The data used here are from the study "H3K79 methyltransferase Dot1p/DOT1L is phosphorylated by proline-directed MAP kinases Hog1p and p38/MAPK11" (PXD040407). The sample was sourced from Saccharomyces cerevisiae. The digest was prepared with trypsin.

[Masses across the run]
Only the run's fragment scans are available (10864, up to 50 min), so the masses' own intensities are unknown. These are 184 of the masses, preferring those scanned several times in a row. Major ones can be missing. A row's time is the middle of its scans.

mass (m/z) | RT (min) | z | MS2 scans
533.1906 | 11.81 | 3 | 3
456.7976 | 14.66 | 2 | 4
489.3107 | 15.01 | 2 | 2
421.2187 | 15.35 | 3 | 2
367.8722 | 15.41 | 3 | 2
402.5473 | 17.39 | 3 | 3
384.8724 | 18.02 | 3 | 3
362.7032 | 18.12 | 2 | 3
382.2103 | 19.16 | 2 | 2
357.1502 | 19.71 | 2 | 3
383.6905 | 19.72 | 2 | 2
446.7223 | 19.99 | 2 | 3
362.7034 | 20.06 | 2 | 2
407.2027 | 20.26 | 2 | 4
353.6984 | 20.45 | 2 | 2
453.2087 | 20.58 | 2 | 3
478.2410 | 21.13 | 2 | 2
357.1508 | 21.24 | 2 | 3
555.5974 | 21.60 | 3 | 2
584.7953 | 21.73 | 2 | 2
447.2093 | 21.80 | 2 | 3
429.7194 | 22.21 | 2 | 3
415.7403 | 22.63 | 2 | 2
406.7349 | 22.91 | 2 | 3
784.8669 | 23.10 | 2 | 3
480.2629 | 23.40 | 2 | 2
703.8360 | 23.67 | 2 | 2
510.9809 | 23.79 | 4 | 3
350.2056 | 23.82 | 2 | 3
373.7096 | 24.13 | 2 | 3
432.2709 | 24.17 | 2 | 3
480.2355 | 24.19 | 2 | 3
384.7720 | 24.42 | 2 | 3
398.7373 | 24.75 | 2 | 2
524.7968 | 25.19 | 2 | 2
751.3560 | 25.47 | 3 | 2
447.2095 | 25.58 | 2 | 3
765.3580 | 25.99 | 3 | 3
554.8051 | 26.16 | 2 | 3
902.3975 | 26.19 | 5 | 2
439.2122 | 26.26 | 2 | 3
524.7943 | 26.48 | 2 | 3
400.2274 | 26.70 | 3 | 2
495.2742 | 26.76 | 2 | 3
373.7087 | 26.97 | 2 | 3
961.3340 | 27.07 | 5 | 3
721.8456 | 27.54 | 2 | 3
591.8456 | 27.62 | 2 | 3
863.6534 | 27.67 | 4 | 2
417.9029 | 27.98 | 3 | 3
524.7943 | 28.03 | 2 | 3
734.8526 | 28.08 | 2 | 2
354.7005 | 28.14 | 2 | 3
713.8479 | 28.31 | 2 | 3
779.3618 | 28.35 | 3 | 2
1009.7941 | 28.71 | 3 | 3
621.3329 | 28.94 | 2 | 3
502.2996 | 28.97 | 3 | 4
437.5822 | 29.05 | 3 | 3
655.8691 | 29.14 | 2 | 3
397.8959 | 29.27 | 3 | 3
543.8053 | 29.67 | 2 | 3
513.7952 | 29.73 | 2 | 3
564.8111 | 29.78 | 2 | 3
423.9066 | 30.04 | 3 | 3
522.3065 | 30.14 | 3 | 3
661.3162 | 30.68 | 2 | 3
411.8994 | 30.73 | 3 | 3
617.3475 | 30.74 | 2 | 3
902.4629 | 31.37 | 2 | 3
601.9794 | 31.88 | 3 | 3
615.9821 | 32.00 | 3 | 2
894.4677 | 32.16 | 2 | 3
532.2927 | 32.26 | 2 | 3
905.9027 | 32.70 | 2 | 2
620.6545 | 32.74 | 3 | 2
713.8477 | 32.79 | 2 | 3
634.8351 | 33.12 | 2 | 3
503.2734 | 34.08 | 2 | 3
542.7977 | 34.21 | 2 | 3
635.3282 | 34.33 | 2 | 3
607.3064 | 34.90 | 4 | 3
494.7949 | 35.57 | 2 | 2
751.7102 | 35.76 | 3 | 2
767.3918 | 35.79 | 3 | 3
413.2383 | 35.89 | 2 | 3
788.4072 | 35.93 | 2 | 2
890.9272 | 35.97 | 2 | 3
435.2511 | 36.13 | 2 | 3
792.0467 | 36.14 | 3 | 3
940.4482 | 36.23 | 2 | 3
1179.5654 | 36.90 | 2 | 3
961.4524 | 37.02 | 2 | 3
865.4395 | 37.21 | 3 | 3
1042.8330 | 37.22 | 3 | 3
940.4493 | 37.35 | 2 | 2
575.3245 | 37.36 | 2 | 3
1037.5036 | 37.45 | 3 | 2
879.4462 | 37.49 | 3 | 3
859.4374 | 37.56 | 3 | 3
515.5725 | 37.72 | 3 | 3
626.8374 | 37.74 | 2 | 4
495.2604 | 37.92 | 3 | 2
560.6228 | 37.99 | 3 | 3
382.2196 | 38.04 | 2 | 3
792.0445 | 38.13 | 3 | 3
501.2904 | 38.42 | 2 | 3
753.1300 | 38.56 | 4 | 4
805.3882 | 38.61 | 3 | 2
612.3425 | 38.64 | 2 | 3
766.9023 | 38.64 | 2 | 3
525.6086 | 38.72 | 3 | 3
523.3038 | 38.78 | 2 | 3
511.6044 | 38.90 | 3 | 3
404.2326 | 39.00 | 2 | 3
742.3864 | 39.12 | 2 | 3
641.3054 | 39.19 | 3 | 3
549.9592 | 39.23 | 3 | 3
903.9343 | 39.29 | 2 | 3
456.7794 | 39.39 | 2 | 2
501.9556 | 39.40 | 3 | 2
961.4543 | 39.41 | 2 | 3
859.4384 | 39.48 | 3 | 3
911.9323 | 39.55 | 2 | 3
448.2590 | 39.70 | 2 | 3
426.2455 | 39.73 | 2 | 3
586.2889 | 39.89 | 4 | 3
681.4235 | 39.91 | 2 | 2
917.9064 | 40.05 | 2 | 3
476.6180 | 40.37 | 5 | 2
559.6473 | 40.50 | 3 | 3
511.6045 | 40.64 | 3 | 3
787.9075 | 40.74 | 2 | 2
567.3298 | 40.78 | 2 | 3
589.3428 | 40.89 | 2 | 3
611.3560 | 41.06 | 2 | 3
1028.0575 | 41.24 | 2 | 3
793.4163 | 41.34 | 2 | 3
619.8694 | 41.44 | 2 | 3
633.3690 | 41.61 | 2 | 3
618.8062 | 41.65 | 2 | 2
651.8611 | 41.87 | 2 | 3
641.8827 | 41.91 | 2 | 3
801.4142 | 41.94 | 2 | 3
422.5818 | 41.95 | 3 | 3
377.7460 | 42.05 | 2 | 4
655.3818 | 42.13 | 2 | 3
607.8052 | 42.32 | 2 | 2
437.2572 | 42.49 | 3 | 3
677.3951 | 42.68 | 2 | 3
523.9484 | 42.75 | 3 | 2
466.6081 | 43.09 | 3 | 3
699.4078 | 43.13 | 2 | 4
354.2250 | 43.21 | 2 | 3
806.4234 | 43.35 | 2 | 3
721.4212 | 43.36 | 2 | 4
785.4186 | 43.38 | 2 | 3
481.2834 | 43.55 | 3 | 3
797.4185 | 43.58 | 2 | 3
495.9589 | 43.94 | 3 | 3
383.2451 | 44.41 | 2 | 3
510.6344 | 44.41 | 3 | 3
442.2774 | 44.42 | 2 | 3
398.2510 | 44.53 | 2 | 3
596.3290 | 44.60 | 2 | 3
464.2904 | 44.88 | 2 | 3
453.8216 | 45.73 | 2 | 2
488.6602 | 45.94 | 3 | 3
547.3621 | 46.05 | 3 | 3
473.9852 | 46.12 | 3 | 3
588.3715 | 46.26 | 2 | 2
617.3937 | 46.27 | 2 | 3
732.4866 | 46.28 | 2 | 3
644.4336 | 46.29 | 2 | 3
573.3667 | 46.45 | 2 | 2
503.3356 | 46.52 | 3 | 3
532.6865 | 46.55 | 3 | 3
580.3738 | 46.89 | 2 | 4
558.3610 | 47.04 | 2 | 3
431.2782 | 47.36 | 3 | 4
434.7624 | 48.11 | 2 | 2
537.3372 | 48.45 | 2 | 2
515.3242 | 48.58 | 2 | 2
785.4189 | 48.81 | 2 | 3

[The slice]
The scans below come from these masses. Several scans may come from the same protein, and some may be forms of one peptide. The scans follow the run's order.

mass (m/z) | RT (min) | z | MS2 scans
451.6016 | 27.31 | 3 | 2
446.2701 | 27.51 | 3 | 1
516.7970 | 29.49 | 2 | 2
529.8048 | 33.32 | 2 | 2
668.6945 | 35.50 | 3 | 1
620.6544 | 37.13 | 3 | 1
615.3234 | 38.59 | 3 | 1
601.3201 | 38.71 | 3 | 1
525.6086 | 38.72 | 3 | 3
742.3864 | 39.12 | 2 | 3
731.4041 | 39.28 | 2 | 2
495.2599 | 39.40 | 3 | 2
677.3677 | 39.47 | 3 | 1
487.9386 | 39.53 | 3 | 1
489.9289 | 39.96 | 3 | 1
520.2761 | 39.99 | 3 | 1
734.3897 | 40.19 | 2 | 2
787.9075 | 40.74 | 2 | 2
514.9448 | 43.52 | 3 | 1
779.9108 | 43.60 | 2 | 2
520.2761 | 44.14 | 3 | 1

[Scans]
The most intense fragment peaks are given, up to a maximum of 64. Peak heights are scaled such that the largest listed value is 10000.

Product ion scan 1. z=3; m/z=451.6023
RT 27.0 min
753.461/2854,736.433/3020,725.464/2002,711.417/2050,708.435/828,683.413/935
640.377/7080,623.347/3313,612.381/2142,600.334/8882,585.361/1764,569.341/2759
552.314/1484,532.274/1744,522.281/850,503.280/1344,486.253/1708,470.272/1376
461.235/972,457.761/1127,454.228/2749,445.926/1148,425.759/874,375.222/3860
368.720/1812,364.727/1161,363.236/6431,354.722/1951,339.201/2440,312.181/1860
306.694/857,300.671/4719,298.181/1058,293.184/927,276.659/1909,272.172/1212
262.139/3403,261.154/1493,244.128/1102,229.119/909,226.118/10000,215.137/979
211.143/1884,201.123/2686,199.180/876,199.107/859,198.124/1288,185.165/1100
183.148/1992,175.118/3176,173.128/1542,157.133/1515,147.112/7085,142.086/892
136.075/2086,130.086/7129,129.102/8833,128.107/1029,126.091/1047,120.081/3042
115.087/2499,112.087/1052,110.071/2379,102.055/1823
ID: [Acetyl]-KRIEAIPQIDK, 70%; or K[Acetyl]RIEAIPQIDK, 5%
Source protein: Glutathione S-transferase class-mu 26 kDa isozyme (P08515, Schistosoma japonicum), if the peptide is right
Ion assignments, taking the likeliest candidate:
102.055  Imm-E
112.087  Imm-R-NH3
129.102  y1-H2O
130.086  y1-NH3
147.112  y1
183.148  IP-CO internal
198.124  PQ-CO internal
201.123  ID-CO internal
211.143  IP internal
226.118  PQ internal
229.119  ID internal
244.128  y2-H2O
262.139  y2
276.659  b4-NH3²⁺
300.671  y5²⁺
312.181  b5-NH3²⁺
339.201  IPQ internal
368.720  b6-NH3²⁺
375.222  y3
425.759  b7²⁺
445.926  p-NH3³⁺
454.228  PQID internal
470.272  RIEA internal
486.253  y4-NH3
503.280  y4
552.314  b4-NH3
569.341  b4
600.334  y5
612.381  a5
623.347  b5-NH3
640.377  b5
725.464  a6
736.433  b6-NH3
753.461  b6

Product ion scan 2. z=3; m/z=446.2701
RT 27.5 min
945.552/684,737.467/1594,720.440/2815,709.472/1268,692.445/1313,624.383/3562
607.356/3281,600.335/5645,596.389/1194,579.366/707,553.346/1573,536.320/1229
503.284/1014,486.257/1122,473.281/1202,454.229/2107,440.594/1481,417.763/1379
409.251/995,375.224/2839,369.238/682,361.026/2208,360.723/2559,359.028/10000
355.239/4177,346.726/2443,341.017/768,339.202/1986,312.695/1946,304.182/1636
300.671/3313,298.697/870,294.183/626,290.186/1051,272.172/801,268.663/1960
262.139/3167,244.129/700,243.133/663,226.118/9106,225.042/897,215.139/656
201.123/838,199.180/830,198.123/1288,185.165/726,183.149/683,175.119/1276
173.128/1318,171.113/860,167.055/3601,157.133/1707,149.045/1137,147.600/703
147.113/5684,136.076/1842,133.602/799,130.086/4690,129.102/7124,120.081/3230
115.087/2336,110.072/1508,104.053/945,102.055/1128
ID: [Delta:H(2)C(2)]-KRIEAIPQIDK, 70%
Source protein: Glutathione S-transferase class-mu 26 kDa isozyme (P08515, Schistosoma japonicum), if the peptide is right
Ion assignments:
102.055  Imm-E
129.102  y1-H2O
130.086  y1-NH3
147.113  y1
147.600  b2-NH3²⁺
198.123  PQ-CO internal
215.139  IE-CO internal
226.118  PQ internal
243.133  IE internal
244.129  y2-H2O
262.139  y2
268.663  b4-NH3²⁺
300.671  y5²⁺
304.182  b5-NH3²⁺
312.695  b5²⁺
339.202  IPQ internal
360.723  b6-NH3²⁺
369.238  b6²⁺
375.224  y3
409.251  b7-NH3²⁺
417.763  b7²⁺
440.594  p-NH3³⁺
454.229  PQID internal
473.281  b8-NH3²⁺
486.257  y4-NH3
503.284  y4
536.320  b4-NH3
553.346  b4
596.389  a5
600.335  y5
607.356  b5-NH3
624.383  b5
709.472  a6
720.440  b6-NH3
737.467  b6
945.552  b8-NH3

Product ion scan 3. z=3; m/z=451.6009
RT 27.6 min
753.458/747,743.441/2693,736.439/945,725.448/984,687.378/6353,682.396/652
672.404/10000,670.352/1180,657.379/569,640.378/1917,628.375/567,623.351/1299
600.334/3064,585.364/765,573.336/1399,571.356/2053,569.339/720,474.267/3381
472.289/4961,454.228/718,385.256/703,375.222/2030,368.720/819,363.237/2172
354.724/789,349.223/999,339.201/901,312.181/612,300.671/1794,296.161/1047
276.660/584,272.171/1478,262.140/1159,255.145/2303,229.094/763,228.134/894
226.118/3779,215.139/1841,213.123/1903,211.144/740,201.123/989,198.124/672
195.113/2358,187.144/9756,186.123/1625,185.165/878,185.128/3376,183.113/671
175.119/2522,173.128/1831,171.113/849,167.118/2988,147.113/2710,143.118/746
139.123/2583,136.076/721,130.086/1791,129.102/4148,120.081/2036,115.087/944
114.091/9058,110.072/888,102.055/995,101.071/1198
ID: [Acetyl]-KRIEAIPQIDK, 70%; or K[Acetyl]RIEAIPQIDK, 5%
Source protein: Glutathione S-transferase class-mu 26 kDa isozyme (P08515, Schistosoma japonicum), if the peptide is right
Ion assignments, taking the likeliest candidate:
101.071  Imm-Q
102.055  Imm-E
129.102  y1-H2O
130.086  y1-NH3
143.118  a1
147.113  y1
171.113  b1
262.140  y2
276.660  b4-NH3²⁺
300.671  y5²⁺
312.181  b5-NH3²⁺
368.720  b6-NH3²⁺
375.222  y3
569.339  b4
600.334  y5
623.351  b5-NH3
640.378  b5
736.439  b6-NH3
753.458  b6

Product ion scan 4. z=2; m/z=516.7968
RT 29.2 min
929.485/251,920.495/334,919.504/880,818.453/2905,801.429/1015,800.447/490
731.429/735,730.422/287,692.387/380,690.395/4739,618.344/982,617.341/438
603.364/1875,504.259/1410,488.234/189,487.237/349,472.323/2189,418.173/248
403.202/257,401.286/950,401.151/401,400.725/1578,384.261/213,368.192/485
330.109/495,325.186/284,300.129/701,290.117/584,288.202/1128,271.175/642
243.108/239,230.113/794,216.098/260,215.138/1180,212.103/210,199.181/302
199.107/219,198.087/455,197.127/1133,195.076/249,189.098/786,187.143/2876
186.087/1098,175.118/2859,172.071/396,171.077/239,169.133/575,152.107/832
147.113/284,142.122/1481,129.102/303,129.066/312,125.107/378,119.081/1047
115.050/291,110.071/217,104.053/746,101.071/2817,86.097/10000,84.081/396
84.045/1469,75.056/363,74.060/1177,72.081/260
ID: LTQSMAIIR, 99%
Source protein: Glutathione S-transferase class-mu 26 kDa isozyme (P08515, Schistosoma japonicum)
Ion assignments:
74.060  Imm-T
84.045  Imm-Q-NH3
86.097  Imm-L/I
101.071  Imm-Q
104.053  Imm-M
175.118  y1
187.143  a2
197.127  b2-H2O
198.087  QS-H2O internal
212.103  TQ-H2O internal
215.138  b2
216.098  QS internal
230.113  TQ internal
271.175  y2-NH3
288.202  y2
290.117  SMA internal
325.186  b3-H2O
384.261  y3-NH3
400.725  y7-H2O²⁺
401.286  y3
403.202  SMAI internal
418.173  QSMA internal
472.323  y4
603.364  y5
690.395  y6
800.447  y7-H2O
801.429  y7-NH3
818.453  y7
919.504  y8

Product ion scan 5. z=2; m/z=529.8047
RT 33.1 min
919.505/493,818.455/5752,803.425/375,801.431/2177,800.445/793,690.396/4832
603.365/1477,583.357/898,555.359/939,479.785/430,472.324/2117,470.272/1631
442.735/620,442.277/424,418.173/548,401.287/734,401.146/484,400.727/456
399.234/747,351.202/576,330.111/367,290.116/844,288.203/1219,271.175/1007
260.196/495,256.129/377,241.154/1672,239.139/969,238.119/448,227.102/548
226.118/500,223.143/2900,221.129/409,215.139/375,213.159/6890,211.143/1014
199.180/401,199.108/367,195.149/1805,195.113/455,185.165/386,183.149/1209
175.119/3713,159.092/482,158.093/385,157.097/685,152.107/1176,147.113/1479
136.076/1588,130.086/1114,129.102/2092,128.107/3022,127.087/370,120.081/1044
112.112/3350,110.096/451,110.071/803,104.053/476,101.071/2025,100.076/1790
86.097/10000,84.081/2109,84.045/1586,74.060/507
Compared with scan 4, this peptide measures about 26.02 Da heavier. Recurring here: scan 4's y1, y2, y3, y4, y5, y6, y7 and y8. Shifted by that mass: scan 4's b2 to 241.154.
ID: [Delta:H(2)C(2)]-LTQSMAIIR, 85%
Source protein: Glutathione S-transferase class-mu 26 kDa isozyme (P08515, Schistosoma japonicum)
Ion assignments:
74.060  Imm-T
84.045  Imm-Q-NH3
86.097  Imm-L/I
101.071  Imm-Q
104.053  Imm-M
112.112  a1
158.093  y1-NH3
175.119  y1
213.159  a2
223.143  b2-H2O
241.154  b2
271.175  y2-NH3
288.203  y2
290.116  SMA internal
351.202  b3-H2O
400.727  y7-H2O²⁺
401.287  y3
418.173  QSMA internal
472.324  y4
603.365  y5
690.396  y6
800.445  y7-H2O
801.431  y7-NH3
818.455  y7
919.505  y8

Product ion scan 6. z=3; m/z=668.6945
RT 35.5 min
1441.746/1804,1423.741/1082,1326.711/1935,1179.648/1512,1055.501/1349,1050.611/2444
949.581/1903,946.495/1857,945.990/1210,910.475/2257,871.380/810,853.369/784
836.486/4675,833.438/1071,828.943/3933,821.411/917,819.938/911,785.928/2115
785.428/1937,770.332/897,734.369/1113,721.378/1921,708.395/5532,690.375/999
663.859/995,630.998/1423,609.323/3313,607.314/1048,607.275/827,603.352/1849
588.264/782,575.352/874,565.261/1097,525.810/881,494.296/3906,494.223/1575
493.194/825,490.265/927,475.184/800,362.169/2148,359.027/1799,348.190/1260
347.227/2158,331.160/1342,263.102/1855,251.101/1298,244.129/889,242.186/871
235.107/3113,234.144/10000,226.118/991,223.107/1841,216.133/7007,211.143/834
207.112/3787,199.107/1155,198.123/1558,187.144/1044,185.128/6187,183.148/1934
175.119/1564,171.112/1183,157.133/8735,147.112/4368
ID: IAYSKDFETLKVDFLSK, 99%
Source protein: Glutathione S-transferase class-mu 26 kDa isozyme (P08515, Schistosoma japonicum)
Ion assignments:
147.112  y1
157.133  a2
185.128  b2
207.112  AY-CO internal
216.133  y2-H2O
223.107  YS-CO internal
234.144  y2
235.107  AY internal
242.186  LK internal
244.129  KD internal
251.101  YS internal
263.102  DF internal
331.160  b6-NH3²⁺
347.227  y3
348.190  b3
362.169  VDF internal
490.265  KVDF internal
493.194  DFET internal
494.223  YSKD internal
494.296  y4
525.810  y9²⁺
609.323  y5
630.998  y16³⁺
663.859  y11²⁺
690.375  y6-H2O
708.395  y6
721.378  y12²⁺
785.428  y13²⁺
785.928  y13²⁺ isotope
819.938  y14-H2O²⁺
828.943  y14²⁺
836.486  y7
910.475  y15²⁺
945.990  y16²⁺
946.495  y16²⁺ isotope
949.581  y8
1050.611  y9
1055.501  b9
1179.648  y10
1326.711  y11
1423.741  y12-H2O
1441.746  y12

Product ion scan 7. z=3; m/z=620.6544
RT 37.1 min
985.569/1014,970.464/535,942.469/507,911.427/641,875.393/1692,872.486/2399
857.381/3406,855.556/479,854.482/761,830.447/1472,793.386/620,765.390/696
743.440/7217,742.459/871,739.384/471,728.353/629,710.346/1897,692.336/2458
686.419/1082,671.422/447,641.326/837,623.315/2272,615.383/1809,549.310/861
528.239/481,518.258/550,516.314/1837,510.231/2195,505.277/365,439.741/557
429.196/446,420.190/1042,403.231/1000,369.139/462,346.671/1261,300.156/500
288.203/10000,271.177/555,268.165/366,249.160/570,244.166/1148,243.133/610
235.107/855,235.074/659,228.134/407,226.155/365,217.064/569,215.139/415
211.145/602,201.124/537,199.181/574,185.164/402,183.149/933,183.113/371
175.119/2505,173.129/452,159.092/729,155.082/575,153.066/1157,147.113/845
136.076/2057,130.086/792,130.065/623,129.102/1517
ID: [Acetyl]-ERAEISM[Oxidation]LEGAVLDIR, 85%
Source protein: Glutathione S-transferase class-mu 26 kDa isozyme (P08515, Schistosoma japonicum)
Ion assignments:
173.129  IS-CO internal
175.119  y1
183.113  IS-H2O internal
201.124  IS internal
215.139  EI-CO internal
217.064  SM[Oxidation]-H2O internal
228.134  GAV internal
235.074  SM[Oxidation] internal
243.133  EI internal
271.177  y2-NH3
288.203  y2
300.156  LEG internal
403.231  y3
429.196  b7-H2O²⁺
510.231  b4-H2O
516.314  y4
528.239  b4
615.383  y5
623.315  b5-H2O
641.326  b5
686.419  y6
710.346  b6-H2O
728.353  b6
743.440  y7
857.381  b7-H2O
872.486  y8
875.393  b7
970.464  b8-H2O
985.569  y9

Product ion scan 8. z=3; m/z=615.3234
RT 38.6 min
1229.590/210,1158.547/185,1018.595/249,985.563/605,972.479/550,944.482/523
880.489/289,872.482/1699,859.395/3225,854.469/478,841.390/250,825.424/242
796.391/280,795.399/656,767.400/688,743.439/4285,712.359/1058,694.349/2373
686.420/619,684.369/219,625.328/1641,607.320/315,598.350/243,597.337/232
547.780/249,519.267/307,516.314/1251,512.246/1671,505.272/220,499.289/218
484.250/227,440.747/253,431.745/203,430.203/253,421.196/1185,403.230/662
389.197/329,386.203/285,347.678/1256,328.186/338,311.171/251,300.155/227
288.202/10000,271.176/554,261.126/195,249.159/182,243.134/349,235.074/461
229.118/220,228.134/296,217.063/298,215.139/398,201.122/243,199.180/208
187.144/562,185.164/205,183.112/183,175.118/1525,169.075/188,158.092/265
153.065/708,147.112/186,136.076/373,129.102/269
Compared with scan 7, this peptide measures about 15.99 Da lighter. Recurring here: scan 7's y1, y2, y3, y4, y6, y7, y8 and y9. Moved by the same mass: scan 7's b4 to 512.246, b5 to 625.328, b6 to 712.359, b7 to 859.395.
ID: [Delta:H(2)C(2)]-ERAEISM[Oxidation]LEGAVLDIR, 85%
Source protein: Glutathione S-transferase class-mu 26 kDa isozyme (P08515, Schistosoma japonicum)
Ion assignments:
158.092  y1-NH3
175.118  y1
183.112  IS-H2O internal
201.122  IS internal
215.139  EI-CO internal
217.063  SM[Oxidation]-H2O internal
228.134  GAV internal
229.118  LD internal
235.074  SM[Oxidation] internal
243.134  EI internal
261.126  M[Oxidation]L internal
271.176  y2-NH3
288.202  y2
300.155  LEG internal
328.186  VLD internal
347.678  b6-H2O²⁺
386.203  y3-NH3
403.230  y3
421.196  b7-H2O²⁺
430.203  b7²⁺
484.250  a4
499.289  y4-NH3
512.246  b4
516.314  y4
597.337  a5
598.350  y5-NH3
607.320  b5-H2O
625.328  b5
684.369  a6
686.420  y6
694.349  b6-H2O
712.359  b6
743.439  y7
795.399  b7-CH4SO
841.390  b7-H2O
854.469  y8-H2O
859.395  b7
872.482  y8
944.482  a8
972.479  b8
985.563  y9
1158.547  b10
1229.590  b11

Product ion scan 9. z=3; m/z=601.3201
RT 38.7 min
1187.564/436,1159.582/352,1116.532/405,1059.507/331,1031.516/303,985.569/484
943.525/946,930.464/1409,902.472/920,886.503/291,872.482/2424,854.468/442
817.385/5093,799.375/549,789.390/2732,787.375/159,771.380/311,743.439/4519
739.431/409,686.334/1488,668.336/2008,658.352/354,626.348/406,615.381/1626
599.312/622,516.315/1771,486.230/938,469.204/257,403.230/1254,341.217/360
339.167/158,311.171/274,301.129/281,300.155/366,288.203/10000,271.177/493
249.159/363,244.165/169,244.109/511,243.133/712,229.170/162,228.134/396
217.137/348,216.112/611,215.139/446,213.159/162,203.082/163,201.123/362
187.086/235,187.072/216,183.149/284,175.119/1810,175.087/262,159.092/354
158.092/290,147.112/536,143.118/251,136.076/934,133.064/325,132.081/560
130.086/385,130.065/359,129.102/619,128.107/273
Compared with scan 8, this peptide measures about 42.01 Da lighter. Recurring here: that scan's y1, y2, y3, y4, y7, y8 and y9. Shifted by that mass: scan 8's b7 to 817.385, b8 to 930.464, b10 to 1116.532, b11 to 1187.564.
ID: ERAEISMLEGAVLDIR, 99%
Source protein: Glutathione S-transferase class-mu 26 kDa isozyme (P08515, Schistosoma japonicum)
Ion assignments:
158.092  y1-NH3
175.119  y1
187.072  EG internal
201.123  IS internal
213.159  VL internal
215.139  EI-CO internal
228.134  GAV internal
243.133  EI internal
271.177  y2-NH3
288.203  y2
300.155  LEG internal
341.217  GAVL internal
403.230  y3
469.204  b4-NH3
486.230  b4
516.315  y4
599.312  b5
615.381  y5
668.336  b6-H2O
743.439  y7
789.390  a7
799.375  b7-H2O
817.385  b7
854.468  y8-H2O
872.482  y8
902.472  a8
930.464  b8
985.569  y9
1031.516  a9
1059.507  b9
1116.532  b10
1159.582  a11
1187.564  b11

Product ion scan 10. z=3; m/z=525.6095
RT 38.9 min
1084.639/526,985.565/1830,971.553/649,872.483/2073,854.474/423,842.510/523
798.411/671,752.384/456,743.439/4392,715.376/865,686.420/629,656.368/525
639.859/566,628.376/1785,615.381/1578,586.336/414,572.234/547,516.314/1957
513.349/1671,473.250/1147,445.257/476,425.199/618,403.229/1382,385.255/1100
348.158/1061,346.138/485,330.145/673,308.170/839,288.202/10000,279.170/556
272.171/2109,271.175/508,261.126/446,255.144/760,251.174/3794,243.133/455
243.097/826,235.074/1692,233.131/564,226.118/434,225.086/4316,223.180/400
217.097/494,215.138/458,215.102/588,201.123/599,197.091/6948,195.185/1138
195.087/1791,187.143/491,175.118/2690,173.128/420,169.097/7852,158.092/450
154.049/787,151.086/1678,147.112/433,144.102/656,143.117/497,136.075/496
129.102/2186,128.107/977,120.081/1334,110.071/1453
Relative to scan 7, this peptide measures about 285.13 Da lighter. The peaks in common include that scan's y2, y3, y4, y5, y6, y7, y8 and y9. Moved by the same mass: scan 7's b4 to 243.097 (b2 here).
ID: [Acetyl]-AEISM[Oxidation]LEGAVLDIR, 80%
Source protein: Glutathione S-transferase class-mu 26 kDa isozyme (P08515, Schistosoma japonicum), if the peptide is right
Ion assignments:
158.092  y1-NH3
175.118  y1
215.102  a2
225.086  b2-H2O
243.097  b2
271.175  y2-NH3
288.202  y2
330.145  ISM[Oxidation]-H2O internal
348.158  ISM[Oxidation] internal
403.229  y3
425.199  b4-H2O
516.314  y4
572.234  b5-H2O
615.381  y5
686.420  y6
743.439  y7
854.474  y8-H2O
872.483  y8
985.565  y9

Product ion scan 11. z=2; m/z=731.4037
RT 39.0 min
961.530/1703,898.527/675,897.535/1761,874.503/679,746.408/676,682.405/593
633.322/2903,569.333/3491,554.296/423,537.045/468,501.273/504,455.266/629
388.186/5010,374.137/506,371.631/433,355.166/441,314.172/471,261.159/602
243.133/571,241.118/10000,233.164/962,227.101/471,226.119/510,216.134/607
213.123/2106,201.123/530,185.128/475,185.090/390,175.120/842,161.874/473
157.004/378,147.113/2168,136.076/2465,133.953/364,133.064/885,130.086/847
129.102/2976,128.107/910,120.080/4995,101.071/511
ID: [Delta:H(2)C(2)]-VDFLSKLPEM[Oxidation]LK, 85%
Source protein: Glutathione S-transferase class-mu 26 kDa isozyme (P08515, Schistosoma japonicum)
Ion assignments:
120.080  Imm-F
129.102  y1-H2O
130.086  y1-NH3
147.113  y1
201.123  LS internal
213.123  a2
216.134  SK internal
227.101  PE internal
233.164  FL-CO internal
241.118  b2
261.159  FL internal
374.137  PEM[Oxidation] internal
388.186  b3
501.273  b4
633.322  y5
746.408  y6
874.503  y7
897.535  y8-CH4SO
961.530  y8

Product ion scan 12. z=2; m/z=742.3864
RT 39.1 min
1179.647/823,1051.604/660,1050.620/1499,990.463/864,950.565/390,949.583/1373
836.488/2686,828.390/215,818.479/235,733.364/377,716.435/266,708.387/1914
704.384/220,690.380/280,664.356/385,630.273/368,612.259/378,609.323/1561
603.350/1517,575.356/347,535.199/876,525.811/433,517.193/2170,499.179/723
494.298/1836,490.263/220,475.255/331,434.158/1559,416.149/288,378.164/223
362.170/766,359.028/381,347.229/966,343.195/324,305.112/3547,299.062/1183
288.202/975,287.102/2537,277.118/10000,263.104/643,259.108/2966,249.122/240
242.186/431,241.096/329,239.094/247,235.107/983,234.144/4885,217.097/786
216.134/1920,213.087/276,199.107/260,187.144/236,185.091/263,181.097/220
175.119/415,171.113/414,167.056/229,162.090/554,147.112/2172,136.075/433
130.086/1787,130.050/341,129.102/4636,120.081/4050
Relative to scan 6, the neutral mass is about 520.30 Da lighter. Shared peaks include scan 6's y4, y5, y6, y7, y8, y9, y9²⁺ and y10. Moved by the same mass: that scan's b9 to 535.199 (b4 here).
ID: [Acetyl]-DFETLKVDFLSK, 85%
Source protein: Glutathione S-transferase class-mu 26 kDa isozyme (P08515, Schistosoma japonicum)
Ion assignments:
120.081  Imm-F
129.102  y1-H2O
130.050  a1
130.086  y1-NH3
147.112  y1
216.134  y2-H2O
234.144  y2
235.107  DF-CO internal
242.186  LK internal
263.104  DF internal
277.118  a2
287.102  b2-H2O
305.112  b2
343.195  KVD internal
347.229  y3
362.170  VDF internal
378.164  FET internal
416.149  b3-H2O
434.158  b3
475.255  VDFL internal
490.263  KVDF internal
494.298  y4
517.193  b4-H2O
525.811  y9²⁺
535.199  b4
609.323  y5
630.273  b5-H2O
690.380  y6-H2O
708.387  y6
818.479  y7-H2O
836.488  y7
949.583  y8
990.463  b8
1050.620  y9
1179.647  y10

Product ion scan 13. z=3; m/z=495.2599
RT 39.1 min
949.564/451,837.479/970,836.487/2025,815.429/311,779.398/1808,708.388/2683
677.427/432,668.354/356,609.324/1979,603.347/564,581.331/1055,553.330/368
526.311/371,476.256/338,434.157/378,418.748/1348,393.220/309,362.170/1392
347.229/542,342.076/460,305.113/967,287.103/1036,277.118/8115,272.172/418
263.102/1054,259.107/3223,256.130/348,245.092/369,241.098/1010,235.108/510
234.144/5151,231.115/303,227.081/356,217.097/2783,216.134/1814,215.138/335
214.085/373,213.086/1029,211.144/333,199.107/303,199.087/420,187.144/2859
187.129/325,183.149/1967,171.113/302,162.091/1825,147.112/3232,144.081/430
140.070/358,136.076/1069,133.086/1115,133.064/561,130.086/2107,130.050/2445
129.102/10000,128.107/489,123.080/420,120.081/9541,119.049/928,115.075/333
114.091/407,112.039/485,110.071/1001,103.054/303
Same neutral mass as scan 12, in a different charge state and at about the same time. Shared peaks include that scan's b3, y1, y2, y3, y5, y6, y7 and y8.
ID: [Acetyl]-DFETLKVDFLSK, 80%
Source protein: Glutathione S-transferase class-mu 26 kDa isozyme (P08515, Schistosoma japonicum), if the peptide is right
Ion assignments:
120.081  Imm-F
129.102  y1-H2O
130.050  a1
130.086  y1-NH3
147.112  y1
187.144  TL-CO internal
215.138  TL internal
216.134  y2-H2O
234.144  y2
235.108  DF-CO internal
263.102  DF internal
277.118  a2
287.103  b2-H2O
305.113  b2
347.229  y3
362.170  VDF internal
418.748  y7²⁺
434.157  b3
581.331  y10-H2O²⁺
609.324  y5
708.388  y6
836.487  y7
949.564  y8

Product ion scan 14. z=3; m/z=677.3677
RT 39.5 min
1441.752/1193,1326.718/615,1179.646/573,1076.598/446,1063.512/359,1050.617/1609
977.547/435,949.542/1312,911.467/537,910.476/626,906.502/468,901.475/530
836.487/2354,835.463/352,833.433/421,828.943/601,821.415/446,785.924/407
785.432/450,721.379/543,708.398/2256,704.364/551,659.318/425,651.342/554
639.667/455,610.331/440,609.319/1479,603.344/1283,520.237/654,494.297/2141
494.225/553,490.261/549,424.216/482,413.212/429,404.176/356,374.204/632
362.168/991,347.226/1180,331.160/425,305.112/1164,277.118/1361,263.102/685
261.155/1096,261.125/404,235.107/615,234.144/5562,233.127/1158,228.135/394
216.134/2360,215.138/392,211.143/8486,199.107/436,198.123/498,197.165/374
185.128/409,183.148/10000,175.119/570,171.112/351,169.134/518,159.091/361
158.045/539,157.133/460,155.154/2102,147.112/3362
Against scan 6, the neutral mass is about 26.02 Da heavier. Shared peaks include scan 6's y9, y10, y11, y12, y12²⁺, y13²⁺, y14²⁺ and y15²⁺. Moved by the same mass: scan 6's b2 to 211.143, b3 to 374.204.
ID: [Delta:H(2)C(2)]-IAYSKDFETLKVDFLSK, 90%
Source protein: Glutathione S-transferase class-mu 26 kDa isozyme (P08515, Schistosoma japonicum)
Ion assignments:
147.112  y1
183.148  a2
211.143  b2
215.138  TL internal
216.134  y2-H2O
234.144  y2
235.107  AY internal
263.102  DF internal
277.118  FE internal
331.160  SKD internal
347.226  y3
362.168  VDF internal
374.204  b3
490.261  KVDF internal
494.225  YSKD internal
494.297  y4
520.237  KDFE internal
609.319  y5
704.364  b6
708.398  y6
721.379  y12²⁺
785.432  y13²⁺
828.943  y14²⁺
836.487  y7
901.475  y15-H2O²⁺
910.476  y15²⁺
1050.617  y9
1063.512  b9-H2O
1179.646  y10
1326.718  y11
1441.752  y12

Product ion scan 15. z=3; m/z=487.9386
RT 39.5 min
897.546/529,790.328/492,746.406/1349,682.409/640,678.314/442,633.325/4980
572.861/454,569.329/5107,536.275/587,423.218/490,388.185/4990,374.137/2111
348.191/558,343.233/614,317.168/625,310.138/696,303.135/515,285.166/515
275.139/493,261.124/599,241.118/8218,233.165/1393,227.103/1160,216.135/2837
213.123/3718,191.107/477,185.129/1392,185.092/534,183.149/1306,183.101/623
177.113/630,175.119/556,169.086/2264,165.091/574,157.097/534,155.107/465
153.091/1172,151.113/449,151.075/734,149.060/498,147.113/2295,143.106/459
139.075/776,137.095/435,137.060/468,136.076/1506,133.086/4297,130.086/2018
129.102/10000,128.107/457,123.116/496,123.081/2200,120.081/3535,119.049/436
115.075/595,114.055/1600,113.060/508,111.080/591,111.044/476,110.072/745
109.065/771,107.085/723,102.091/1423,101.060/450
Same neutral mass as scan 11, at another charge. The peaks in common include that scan's b2, b3, y1, y5 and y6.
ID: [Delta:H(2)C(2)]-VDFLSKLPEM[Oxidation]LK, 90%
Source protein: Glutathione S-transferase class-mu 26 kDa isozyme (P08515, Schistosoma japonicum)
Ion assignments:
120.081  Imm-F
129.102  y1-H2O
130.086  y1-NH3
147.113  y1
213.123  a2
241.118  b2
285.166  y5-CH4SO²⁺
317.168  y5²⁺
343.233  y3-CH4SO
348.191  FLS internal
374.137  PEM[Oxidation] internal
388.185  b3
536.275  y4
569.329  y5-CH4SO
633.325  y5
682.409  y6-CH4SO
746.406  y6

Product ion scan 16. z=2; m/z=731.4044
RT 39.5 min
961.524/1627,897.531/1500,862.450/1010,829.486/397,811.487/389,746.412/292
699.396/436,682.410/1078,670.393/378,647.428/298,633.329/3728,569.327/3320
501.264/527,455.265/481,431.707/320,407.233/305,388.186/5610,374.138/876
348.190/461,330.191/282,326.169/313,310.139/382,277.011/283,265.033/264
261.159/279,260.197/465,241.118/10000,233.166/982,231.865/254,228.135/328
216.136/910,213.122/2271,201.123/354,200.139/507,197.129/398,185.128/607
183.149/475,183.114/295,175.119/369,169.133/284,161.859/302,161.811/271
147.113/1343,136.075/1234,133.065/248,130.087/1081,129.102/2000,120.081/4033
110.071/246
The same neutral mass as scan 15, in a different charge state and at about the same time. Recurring here: scan 15's b2, b3, y1, y5 and y6.
ID: [Delta:H(2)C(2)]-VDFLSKLPEM[Oxidation]LK, 90%
Source protein: Glutathione S-transferase class-mu 26 kDa isozyme (P08515, Schistosoma japonicum)
Ion assignments:
120.081  Imm-F
129.102  y1-H2O
130.087  y1-NH3
147.113  y1
183.114  LS-H2O internal
201.123  LS internal
213.122  a2
216.136  SK internal
233.166  FL-CO internal
241.118  b2
260.197  y2
261.159  FL internal
348.190  FLS internal
374.138  PEM[Oxidation] internal
388.186  b3
407.233  y3
569.327  y5-CH4SO
633.329  y5
682.410  y6-CH4SO
746.412  y6
829.486  b7

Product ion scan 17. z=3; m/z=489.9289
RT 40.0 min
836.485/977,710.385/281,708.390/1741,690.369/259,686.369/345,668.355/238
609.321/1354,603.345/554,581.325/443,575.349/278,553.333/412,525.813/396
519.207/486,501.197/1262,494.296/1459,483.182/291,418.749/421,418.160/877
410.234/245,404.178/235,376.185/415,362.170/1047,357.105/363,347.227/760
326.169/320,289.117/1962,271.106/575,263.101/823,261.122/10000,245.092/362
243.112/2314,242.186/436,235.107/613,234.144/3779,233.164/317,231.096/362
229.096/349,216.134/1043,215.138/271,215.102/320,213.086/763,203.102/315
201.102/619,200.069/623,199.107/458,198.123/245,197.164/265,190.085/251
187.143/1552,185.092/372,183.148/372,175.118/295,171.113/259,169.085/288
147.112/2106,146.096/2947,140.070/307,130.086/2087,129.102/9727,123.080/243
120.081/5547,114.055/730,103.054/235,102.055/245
Against scan 14, this peptide measures about 562.32 Da lighter. The peaks in common include scan 14's y1, y2, y3, y4, y5, y6 and y7.
ID: [Delta:H(2)C(2)]-DFETLKVDFLSK, 85%
Source protein: Glutathione S-transferase class-mu 26 kDa isozyme (P08515, Schistosoma japonicum)
Ion assignments:
102.055  Imm-E
114.055  a1
120.081  Imm-F
129.102  y1-H2O
130.086  y1-NH3
147.112  y1
187.143  TL-CO internal
203.102  ET-CO internal
213.086  ET-H2O internal
215.102  VD internal
215.138  TL internal
216.134  y2-H2O
231.096  ET internal
234.144  y2
235.107  DF-CO internal
242.186  LK internal
261.122  a2
263.101  DF internal
271.106  b2-H2O
289.117  b2
347.227  y3
362.170  VDF internal
376.185  DFL internal
410.234  y7-NH3²⁺
418.160  b3
418.749  y7²⁺
494.296  y4
501.197  b4-H2O
519.207  b4
525.813  y9²⁺
581.325  y10-H2O²⁺
609.321  y5
708.390  y6
836.485  y7

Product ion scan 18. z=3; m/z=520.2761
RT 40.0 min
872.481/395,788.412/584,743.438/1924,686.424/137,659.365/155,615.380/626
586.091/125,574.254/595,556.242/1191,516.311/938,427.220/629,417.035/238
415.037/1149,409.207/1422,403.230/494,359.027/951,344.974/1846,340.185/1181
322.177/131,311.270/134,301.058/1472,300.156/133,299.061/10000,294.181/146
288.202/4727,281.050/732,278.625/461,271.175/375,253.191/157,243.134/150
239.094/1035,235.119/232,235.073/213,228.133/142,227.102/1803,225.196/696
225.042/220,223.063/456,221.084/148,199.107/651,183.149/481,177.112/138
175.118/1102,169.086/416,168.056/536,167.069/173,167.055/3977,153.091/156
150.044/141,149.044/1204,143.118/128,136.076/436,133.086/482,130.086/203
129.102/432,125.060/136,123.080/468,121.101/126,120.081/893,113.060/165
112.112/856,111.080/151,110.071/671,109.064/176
Compared with scan 8, this peptide measures about 285.14 Da lighter. Recurring here: that scan's y1, y2, y3, y4, y6, y7 and y8. Shifted by that mass: scan 8's b4 to 227.102 (b2 here), b5 to 340.185 (b3 here), b6 to 427.220 (b4 here), b7 to 574.254 (b5 here).
ID: [Delta:H(2)C(2)]-AEISM[Oxidation]LEGAVLDIR, 85%
Source protein: Glutathione S-transferase class-mu 26 kDa isozyme (P08515, Schistosoma japonicum)
Ion assignments:
175.118  y1
199.107  a2
227.102  b2
228.133  GAV internal
271.175  y2-NH3
288.202  y2
300.156  LEG internal
322.177  b3-H2O
340.185  b3
403.230  y3
409.207  b4-H2O
427.220  b4
516.311  y4
556.242  b5-H2O
574.254  b5
615.380  y5
686.424  y6
743.438  y7
872.481  y8

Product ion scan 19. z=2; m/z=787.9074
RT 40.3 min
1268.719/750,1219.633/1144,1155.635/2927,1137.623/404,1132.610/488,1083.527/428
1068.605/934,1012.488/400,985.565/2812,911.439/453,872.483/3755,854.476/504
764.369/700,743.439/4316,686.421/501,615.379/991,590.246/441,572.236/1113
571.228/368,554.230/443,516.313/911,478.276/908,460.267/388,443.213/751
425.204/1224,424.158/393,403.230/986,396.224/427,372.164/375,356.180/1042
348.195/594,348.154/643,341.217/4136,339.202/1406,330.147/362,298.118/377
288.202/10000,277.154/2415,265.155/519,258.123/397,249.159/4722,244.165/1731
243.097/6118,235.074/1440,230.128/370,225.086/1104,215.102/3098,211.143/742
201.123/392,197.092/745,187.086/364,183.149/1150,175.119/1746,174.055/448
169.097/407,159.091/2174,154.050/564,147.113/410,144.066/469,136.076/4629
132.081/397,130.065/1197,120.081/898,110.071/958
Relative to scan 7, this peptide measures about 285.14 Da lighter. The peaks in common include scan 7's y2, y3, y4, y5, y6, y7, y8 and y9. Moved by the same mass: scan 7's b4 to 243.097 (b2 here), b5 to 356.180 (b3 here), b6 to 443.213 (b4 here), b7 to 590.246 (b5 here).
ID: [Acetyl]-AEISM[Oxidation]LEGAVLDIR, 85%
Source protein: Glutathione S-transferase class-mu 26 kDa isozyme (P08515, Schistosoma japonicum)
Ion assignments:
175.119  y1
201.123  IS internal
215.102  a2
225.086  b2-H2O
235.074  SM[Oxidation] internal
243.097  b2
288.202  y2
341.217  GAVL internal
356.180  b3
403.230  y3
425.204  b4-H2O
443.213  b4
516.313  y4
572.236  b5-H2O
590.246  b5
615.379  y5
686.421  y6
743.439  y7
854.476  y8-H2O
872.483  y8
985.565  y9
1068.605  y10-CH4SO
1132.610  y10
1155.635  y11-CH4SO
1219.633  y11
1268.719  y12-CH4SO

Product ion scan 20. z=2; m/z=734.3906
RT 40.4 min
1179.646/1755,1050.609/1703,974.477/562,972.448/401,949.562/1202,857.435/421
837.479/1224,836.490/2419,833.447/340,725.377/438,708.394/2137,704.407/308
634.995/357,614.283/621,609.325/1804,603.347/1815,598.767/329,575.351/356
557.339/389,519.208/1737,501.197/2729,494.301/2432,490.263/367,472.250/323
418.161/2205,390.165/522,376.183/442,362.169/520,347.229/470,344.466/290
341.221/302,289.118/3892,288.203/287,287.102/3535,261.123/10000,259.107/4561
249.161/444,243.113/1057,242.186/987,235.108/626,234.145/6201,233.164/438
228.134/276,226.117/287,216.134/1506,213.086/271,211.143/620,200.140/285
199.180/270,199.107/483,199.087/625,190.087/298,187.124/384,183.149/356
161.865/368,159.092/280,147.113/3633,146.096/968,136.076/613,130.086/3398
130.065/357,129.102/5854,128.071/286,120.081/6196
The same neutral mass as scan 17, at another charge and at about the same time. Shared peaks include that scan's b4, y1, y2, y3, y4, y5, y6 and y7.
ID: [Delta:H(2)C(2)]-DFETLKVDFLSK, 85%
Source protein: Glutathione S-transferase class-mu 26 kDa isozyme (P08515, Schistosoma japonicum)
Ion assignments:
120.081  Imm-F
129.102  y1-H2O
130.086  y1-NH3
147.113  y1
216.134  y2-H2O
234.145  y2
242.186  LK internal
261.123  a2
289.118  b2
347.229  y3
362.169  VDF internal
376.183  DFL internal
390.165  a3
418.161  b3
490.263  KVDF internal
494.301  y4
501.197  b4-H2O
519.208  b4
609.325  y5
614.283  b5-H2O
708.394  y6
725.377  p-H2O²⁺
836.490  y7
949.562  y8
974.477  b8
1050.609  y9

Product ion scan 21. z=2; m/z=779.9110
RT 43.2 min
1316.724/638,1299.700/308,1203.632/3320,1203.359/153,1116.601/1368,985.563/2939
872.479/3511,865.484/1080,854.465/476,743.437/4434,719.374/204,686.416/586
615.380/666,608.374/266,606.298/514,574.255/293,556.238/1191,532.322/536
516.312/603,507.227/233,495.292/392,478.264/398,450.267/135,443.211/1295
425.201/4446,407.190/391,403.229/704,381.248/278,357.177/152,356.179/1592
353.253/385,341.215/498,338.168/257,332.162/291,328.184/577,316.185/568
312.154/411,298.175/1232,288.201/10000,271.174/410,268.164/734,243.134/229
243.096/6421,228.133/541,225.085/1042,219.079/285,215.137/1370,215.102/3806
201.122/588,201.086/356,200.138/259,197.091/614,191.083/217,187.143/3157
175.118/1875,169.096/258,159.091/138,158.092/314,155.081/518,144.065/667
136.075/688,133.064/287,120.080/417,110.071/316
Against scan 19, this peptide measures about 15.99 Da lighter. Shared peaks include scan 19's y2, y3, y4, y5, y6, y7, y8 and y9. Moved by the same mass: scan 19's b5 to 574.255, y10 to 1116.601, y11 to 1203.632.
ID: [Acetyl]-AEISMLEGAVLDIR, 85%
Source protein: Glutathione S-transferase class-mu 26 kDa isozyme (P08515, Schistosoma japonicum)
Ion assignments:
158.092  y1-NH3
175.118  y1
191.083  SM-CO internal
201.122  IS internal
215.102  a2
215.137  EI-CO internal
219.079  SM internal
225.085  b2-H2O
228.133  GAV internal
243.096  b2
243.134  EI internal
271.174  y2-NH3
288.201  y2
328.184  a3
332.162  ISM internal
338.168  b3-H2O
341.215  GAVL internal
356.179  b3
357.177  EGAV internal
403.229  y3
425.201  b4-H2O
443.211  b4
516.312  y4
556.238  b5-H2O
574.255  b5
615.380  y5
686.416  y6
743.437  y7
854.465  y8-H2O
872.479  y8
985.563  y9
1116.601  y10
1203.632  y11
1299.700  y12-NH3
1316.724  y12

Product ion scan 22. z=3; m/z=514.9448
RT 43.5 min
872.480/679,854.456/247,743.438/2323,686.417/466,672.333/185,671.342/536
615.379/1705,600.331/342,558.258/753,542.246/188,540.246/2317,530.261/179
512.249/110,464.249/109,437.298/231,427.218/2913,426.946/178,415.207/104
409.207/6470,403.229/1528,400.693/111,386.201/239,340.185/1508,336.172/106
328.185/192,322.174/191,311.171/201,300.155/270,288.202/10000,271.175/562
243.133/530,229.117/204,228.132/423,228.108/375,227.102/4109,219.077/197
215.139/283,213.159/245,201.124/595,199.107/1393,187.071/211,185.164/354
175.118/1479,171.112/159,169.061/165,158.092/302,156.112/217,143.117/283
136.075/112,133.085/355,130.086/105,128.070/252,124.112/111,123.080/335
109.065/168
Compared with scan 18, the neutral mass is about 15.99 Da lighter. Shared peaks include scan 18's b4, y1, y2, y3, y5, y6, y7 and y8. Shifted by that mass: scan 18's b5 to 558.258.
ID: [Delta:H(2)C(2)]-AEISMLEGAVLDIR, 90%
Source protein: Glutathione S-transferase class-mu 26 kDa isozyme (P08515, Schistosoma japonicum)
Ion assignments:
143.117  AV-CO internal
158.092  y1-NH3
169.061  EG-H2O internal
171.112  AV internal
175.118  y1
185.164  VL-CO internal
187.071  EG internal
199.107  a2
201.124  IS internal
213.159  VL internal
215.139  EI-CO internal
219.077  SM internal
227.102  b2
228.132  GAV internal
229.117  LD internal
243.133  EI internal
271.175  y2-NH3
288.202  y2
300.155  LEG internal
322.174  b3-H2O
328.185  VLD internal
340.185  b3
386.201  y3-NH3
403.229  y3
409.207  b4-H2O
427.218  b4
530.261  a5
540.246  b5-H2O
558.258  b5
615.379  y5
671.342  b6
686.417  y6
743.438  y7
872.480  y8

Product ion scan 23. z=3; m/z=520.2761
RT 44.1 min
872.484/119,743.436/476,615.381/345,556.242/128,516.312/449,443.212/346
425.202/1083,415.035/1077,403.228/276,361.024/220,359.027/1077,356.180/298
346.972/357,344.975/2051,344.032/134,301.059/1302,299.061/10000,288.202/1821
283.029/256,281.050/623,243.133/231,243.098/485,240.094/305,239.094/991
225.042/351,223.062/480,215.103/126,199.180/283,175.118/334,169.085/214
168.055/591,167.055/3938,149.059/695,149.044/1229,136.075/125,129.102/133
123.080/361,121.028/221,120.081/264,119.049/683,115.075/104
The same neutral mass as scan 21, at another charge. Shared peaks include that scan's b4, y1, y2, y3, y4, y5, y7 and y8.
ID: [Acetyl]-AEISMLEGAVLDIR, 90%
Source protein: Glutathione S-transferase class-mu 26 kDa isozyme (P08515, Schistosoma japonicum)
Ion assignments:
175.118  y1
215.103  a2
243.098  b2
288.202  y2
356.180  b3
403.228  y3
425.202  b4-H2O
443.212  b4
516.312  y4
556.242  b5-H2O
615.381  y5
743.436  y7
872.484  y8

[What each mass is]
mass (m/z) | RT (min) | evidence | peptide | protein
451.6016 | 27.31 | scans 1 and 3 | [Acetyl]-KRIEAIPQIDK (uncertain) | Glutathione S-transferase class-mu 26 kDa isozyme (P08515), if the peptide is right
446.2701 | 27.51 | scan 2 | [Delta:H(2)C(2)]-KRIEAIPQIDK (uncertain) | Glutathione S-transferase class-mu 26 kDa isozyme (P08515), if the peptide is right
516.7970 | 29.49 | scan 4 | LTQSMAIIR | Glutathione S-transferase class-mu 26 kDa isozyme (P08515)
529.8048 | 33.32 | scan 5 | [Delta:H(2)C(2)]-LTQSMAIIR | Glutathione S-transferase class-mu 26 kDa isozyme (P08515)
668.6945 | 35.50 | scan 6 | IAYSKDFETLKVDFLSK | Glutathione S-transferase class-mu 26 kDa isozyme (P08515)
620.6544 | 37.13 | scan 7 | [Acetyl]-ERAEISM[Oxidation]LEGAVLDIR | Glutathione S-transferase class-mu 26 kDa isozyme (P08515)
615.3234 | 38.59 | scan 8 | [Delta:H(2)C(2)]-ERAEISM[Oxidation]LEGAVLDIR | Glutathione S-transferase class-mu 26 kDa isozyme (P08515)
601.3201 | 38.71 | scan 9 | ERAEISMLEGAVLDIR | Glutathione S-transferase class-mu 26 kDa isozyme (P08515)
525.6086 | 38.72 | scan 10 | [Acetyl]-AEISM[Oxidation]LEGAVLDIR (uncertain) | Glutathione S-transferase class-mu 26 kDa isozyme (P08515), if the peptide is right
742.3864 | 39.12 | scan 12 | [Acetyl]-DFETLKVDFLSK | Glutathione S-transferase class-mu 26 kDa isozyme (P08515)
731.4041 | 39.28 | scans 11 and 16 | [Delta:H(2)C(2)]-VDFLSKLPEM[Oxidation]LK | Glutathione S-transferase class-mu 26 kDa isozyme (P08515)
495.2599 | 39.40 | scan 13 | [Acetyl]-DFETLKVDFLSK (uncertain) | Glutathione S-transferase class-mu 26 kDa isozyme (P08515), if the peptide is right
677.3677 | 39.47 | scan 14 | [Delta:H(2)C(2)]-IAYSKDFETLKVDFLSK | Glutathione S-transferase class-mu 26 kDa isozyme (P08515)
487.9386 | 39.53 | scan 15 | [Delta:H(2)C(2)]-VDFLSKLPEM[Oxidation]LK | Glutathione S-transferase class-mu 26 kDa isozyme (P08515)
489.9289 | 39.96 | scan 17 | [Delta:H(2)C(2)]-DFETLKVDFLSK | Glutathione S-transferase class-mu 26 kDa isozyme (P08515)
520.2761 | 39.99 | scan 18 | [Delta:H(2)C(2)]-AEISM[Oxidation]LEGAVLDIR | Glutathione S-transferase class-mu 26 kDa isozyme (P08515)
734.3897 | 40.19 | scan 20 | [Delta:H(2)C(2)]-DFETLKVDFLSK | Glutathione S-transferase class-mu 26 kDa isozyme (P08515)
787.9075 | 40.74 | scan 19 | [Acetyl]-AEISM[Oxidation]LEGAVLDIR | Glutathione S-transferase class-mu 26 kDa isozyme (P08515)
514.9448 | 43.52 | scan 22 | [Delta:H(2)C(2)]-AEISMLEGAVLDIR | Glutathione S-transferase class-mu 26 kDa isozyme (P08515)
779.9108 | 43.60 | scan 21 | [Acetyl]-AEISMLEGAVLDIR | Glutathione S-transferase class-mu 26 kDa isozyme (P08515)
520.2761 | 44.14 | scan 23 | [Acetyl]-AEISMLEGAVLDIR | Glutathione S-transferase class-mu 26 kDa isozyme (P08515)

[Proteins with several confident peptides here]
- Scans 4, 5, 6, 7, 8, 9, 11, 12, 14, 15, 16, 17, 18, 19, 20, 21, 22 and 23: 6 peptides of Glutathione S-transferase class-mu 26 kDa isozyme (P08515, Schistosoma japonicum). These scans cover residues 65-73, 88-103 and 109-131 of its 218 residues. Scans 1, 2, 3, 10 and 13 may belong here too.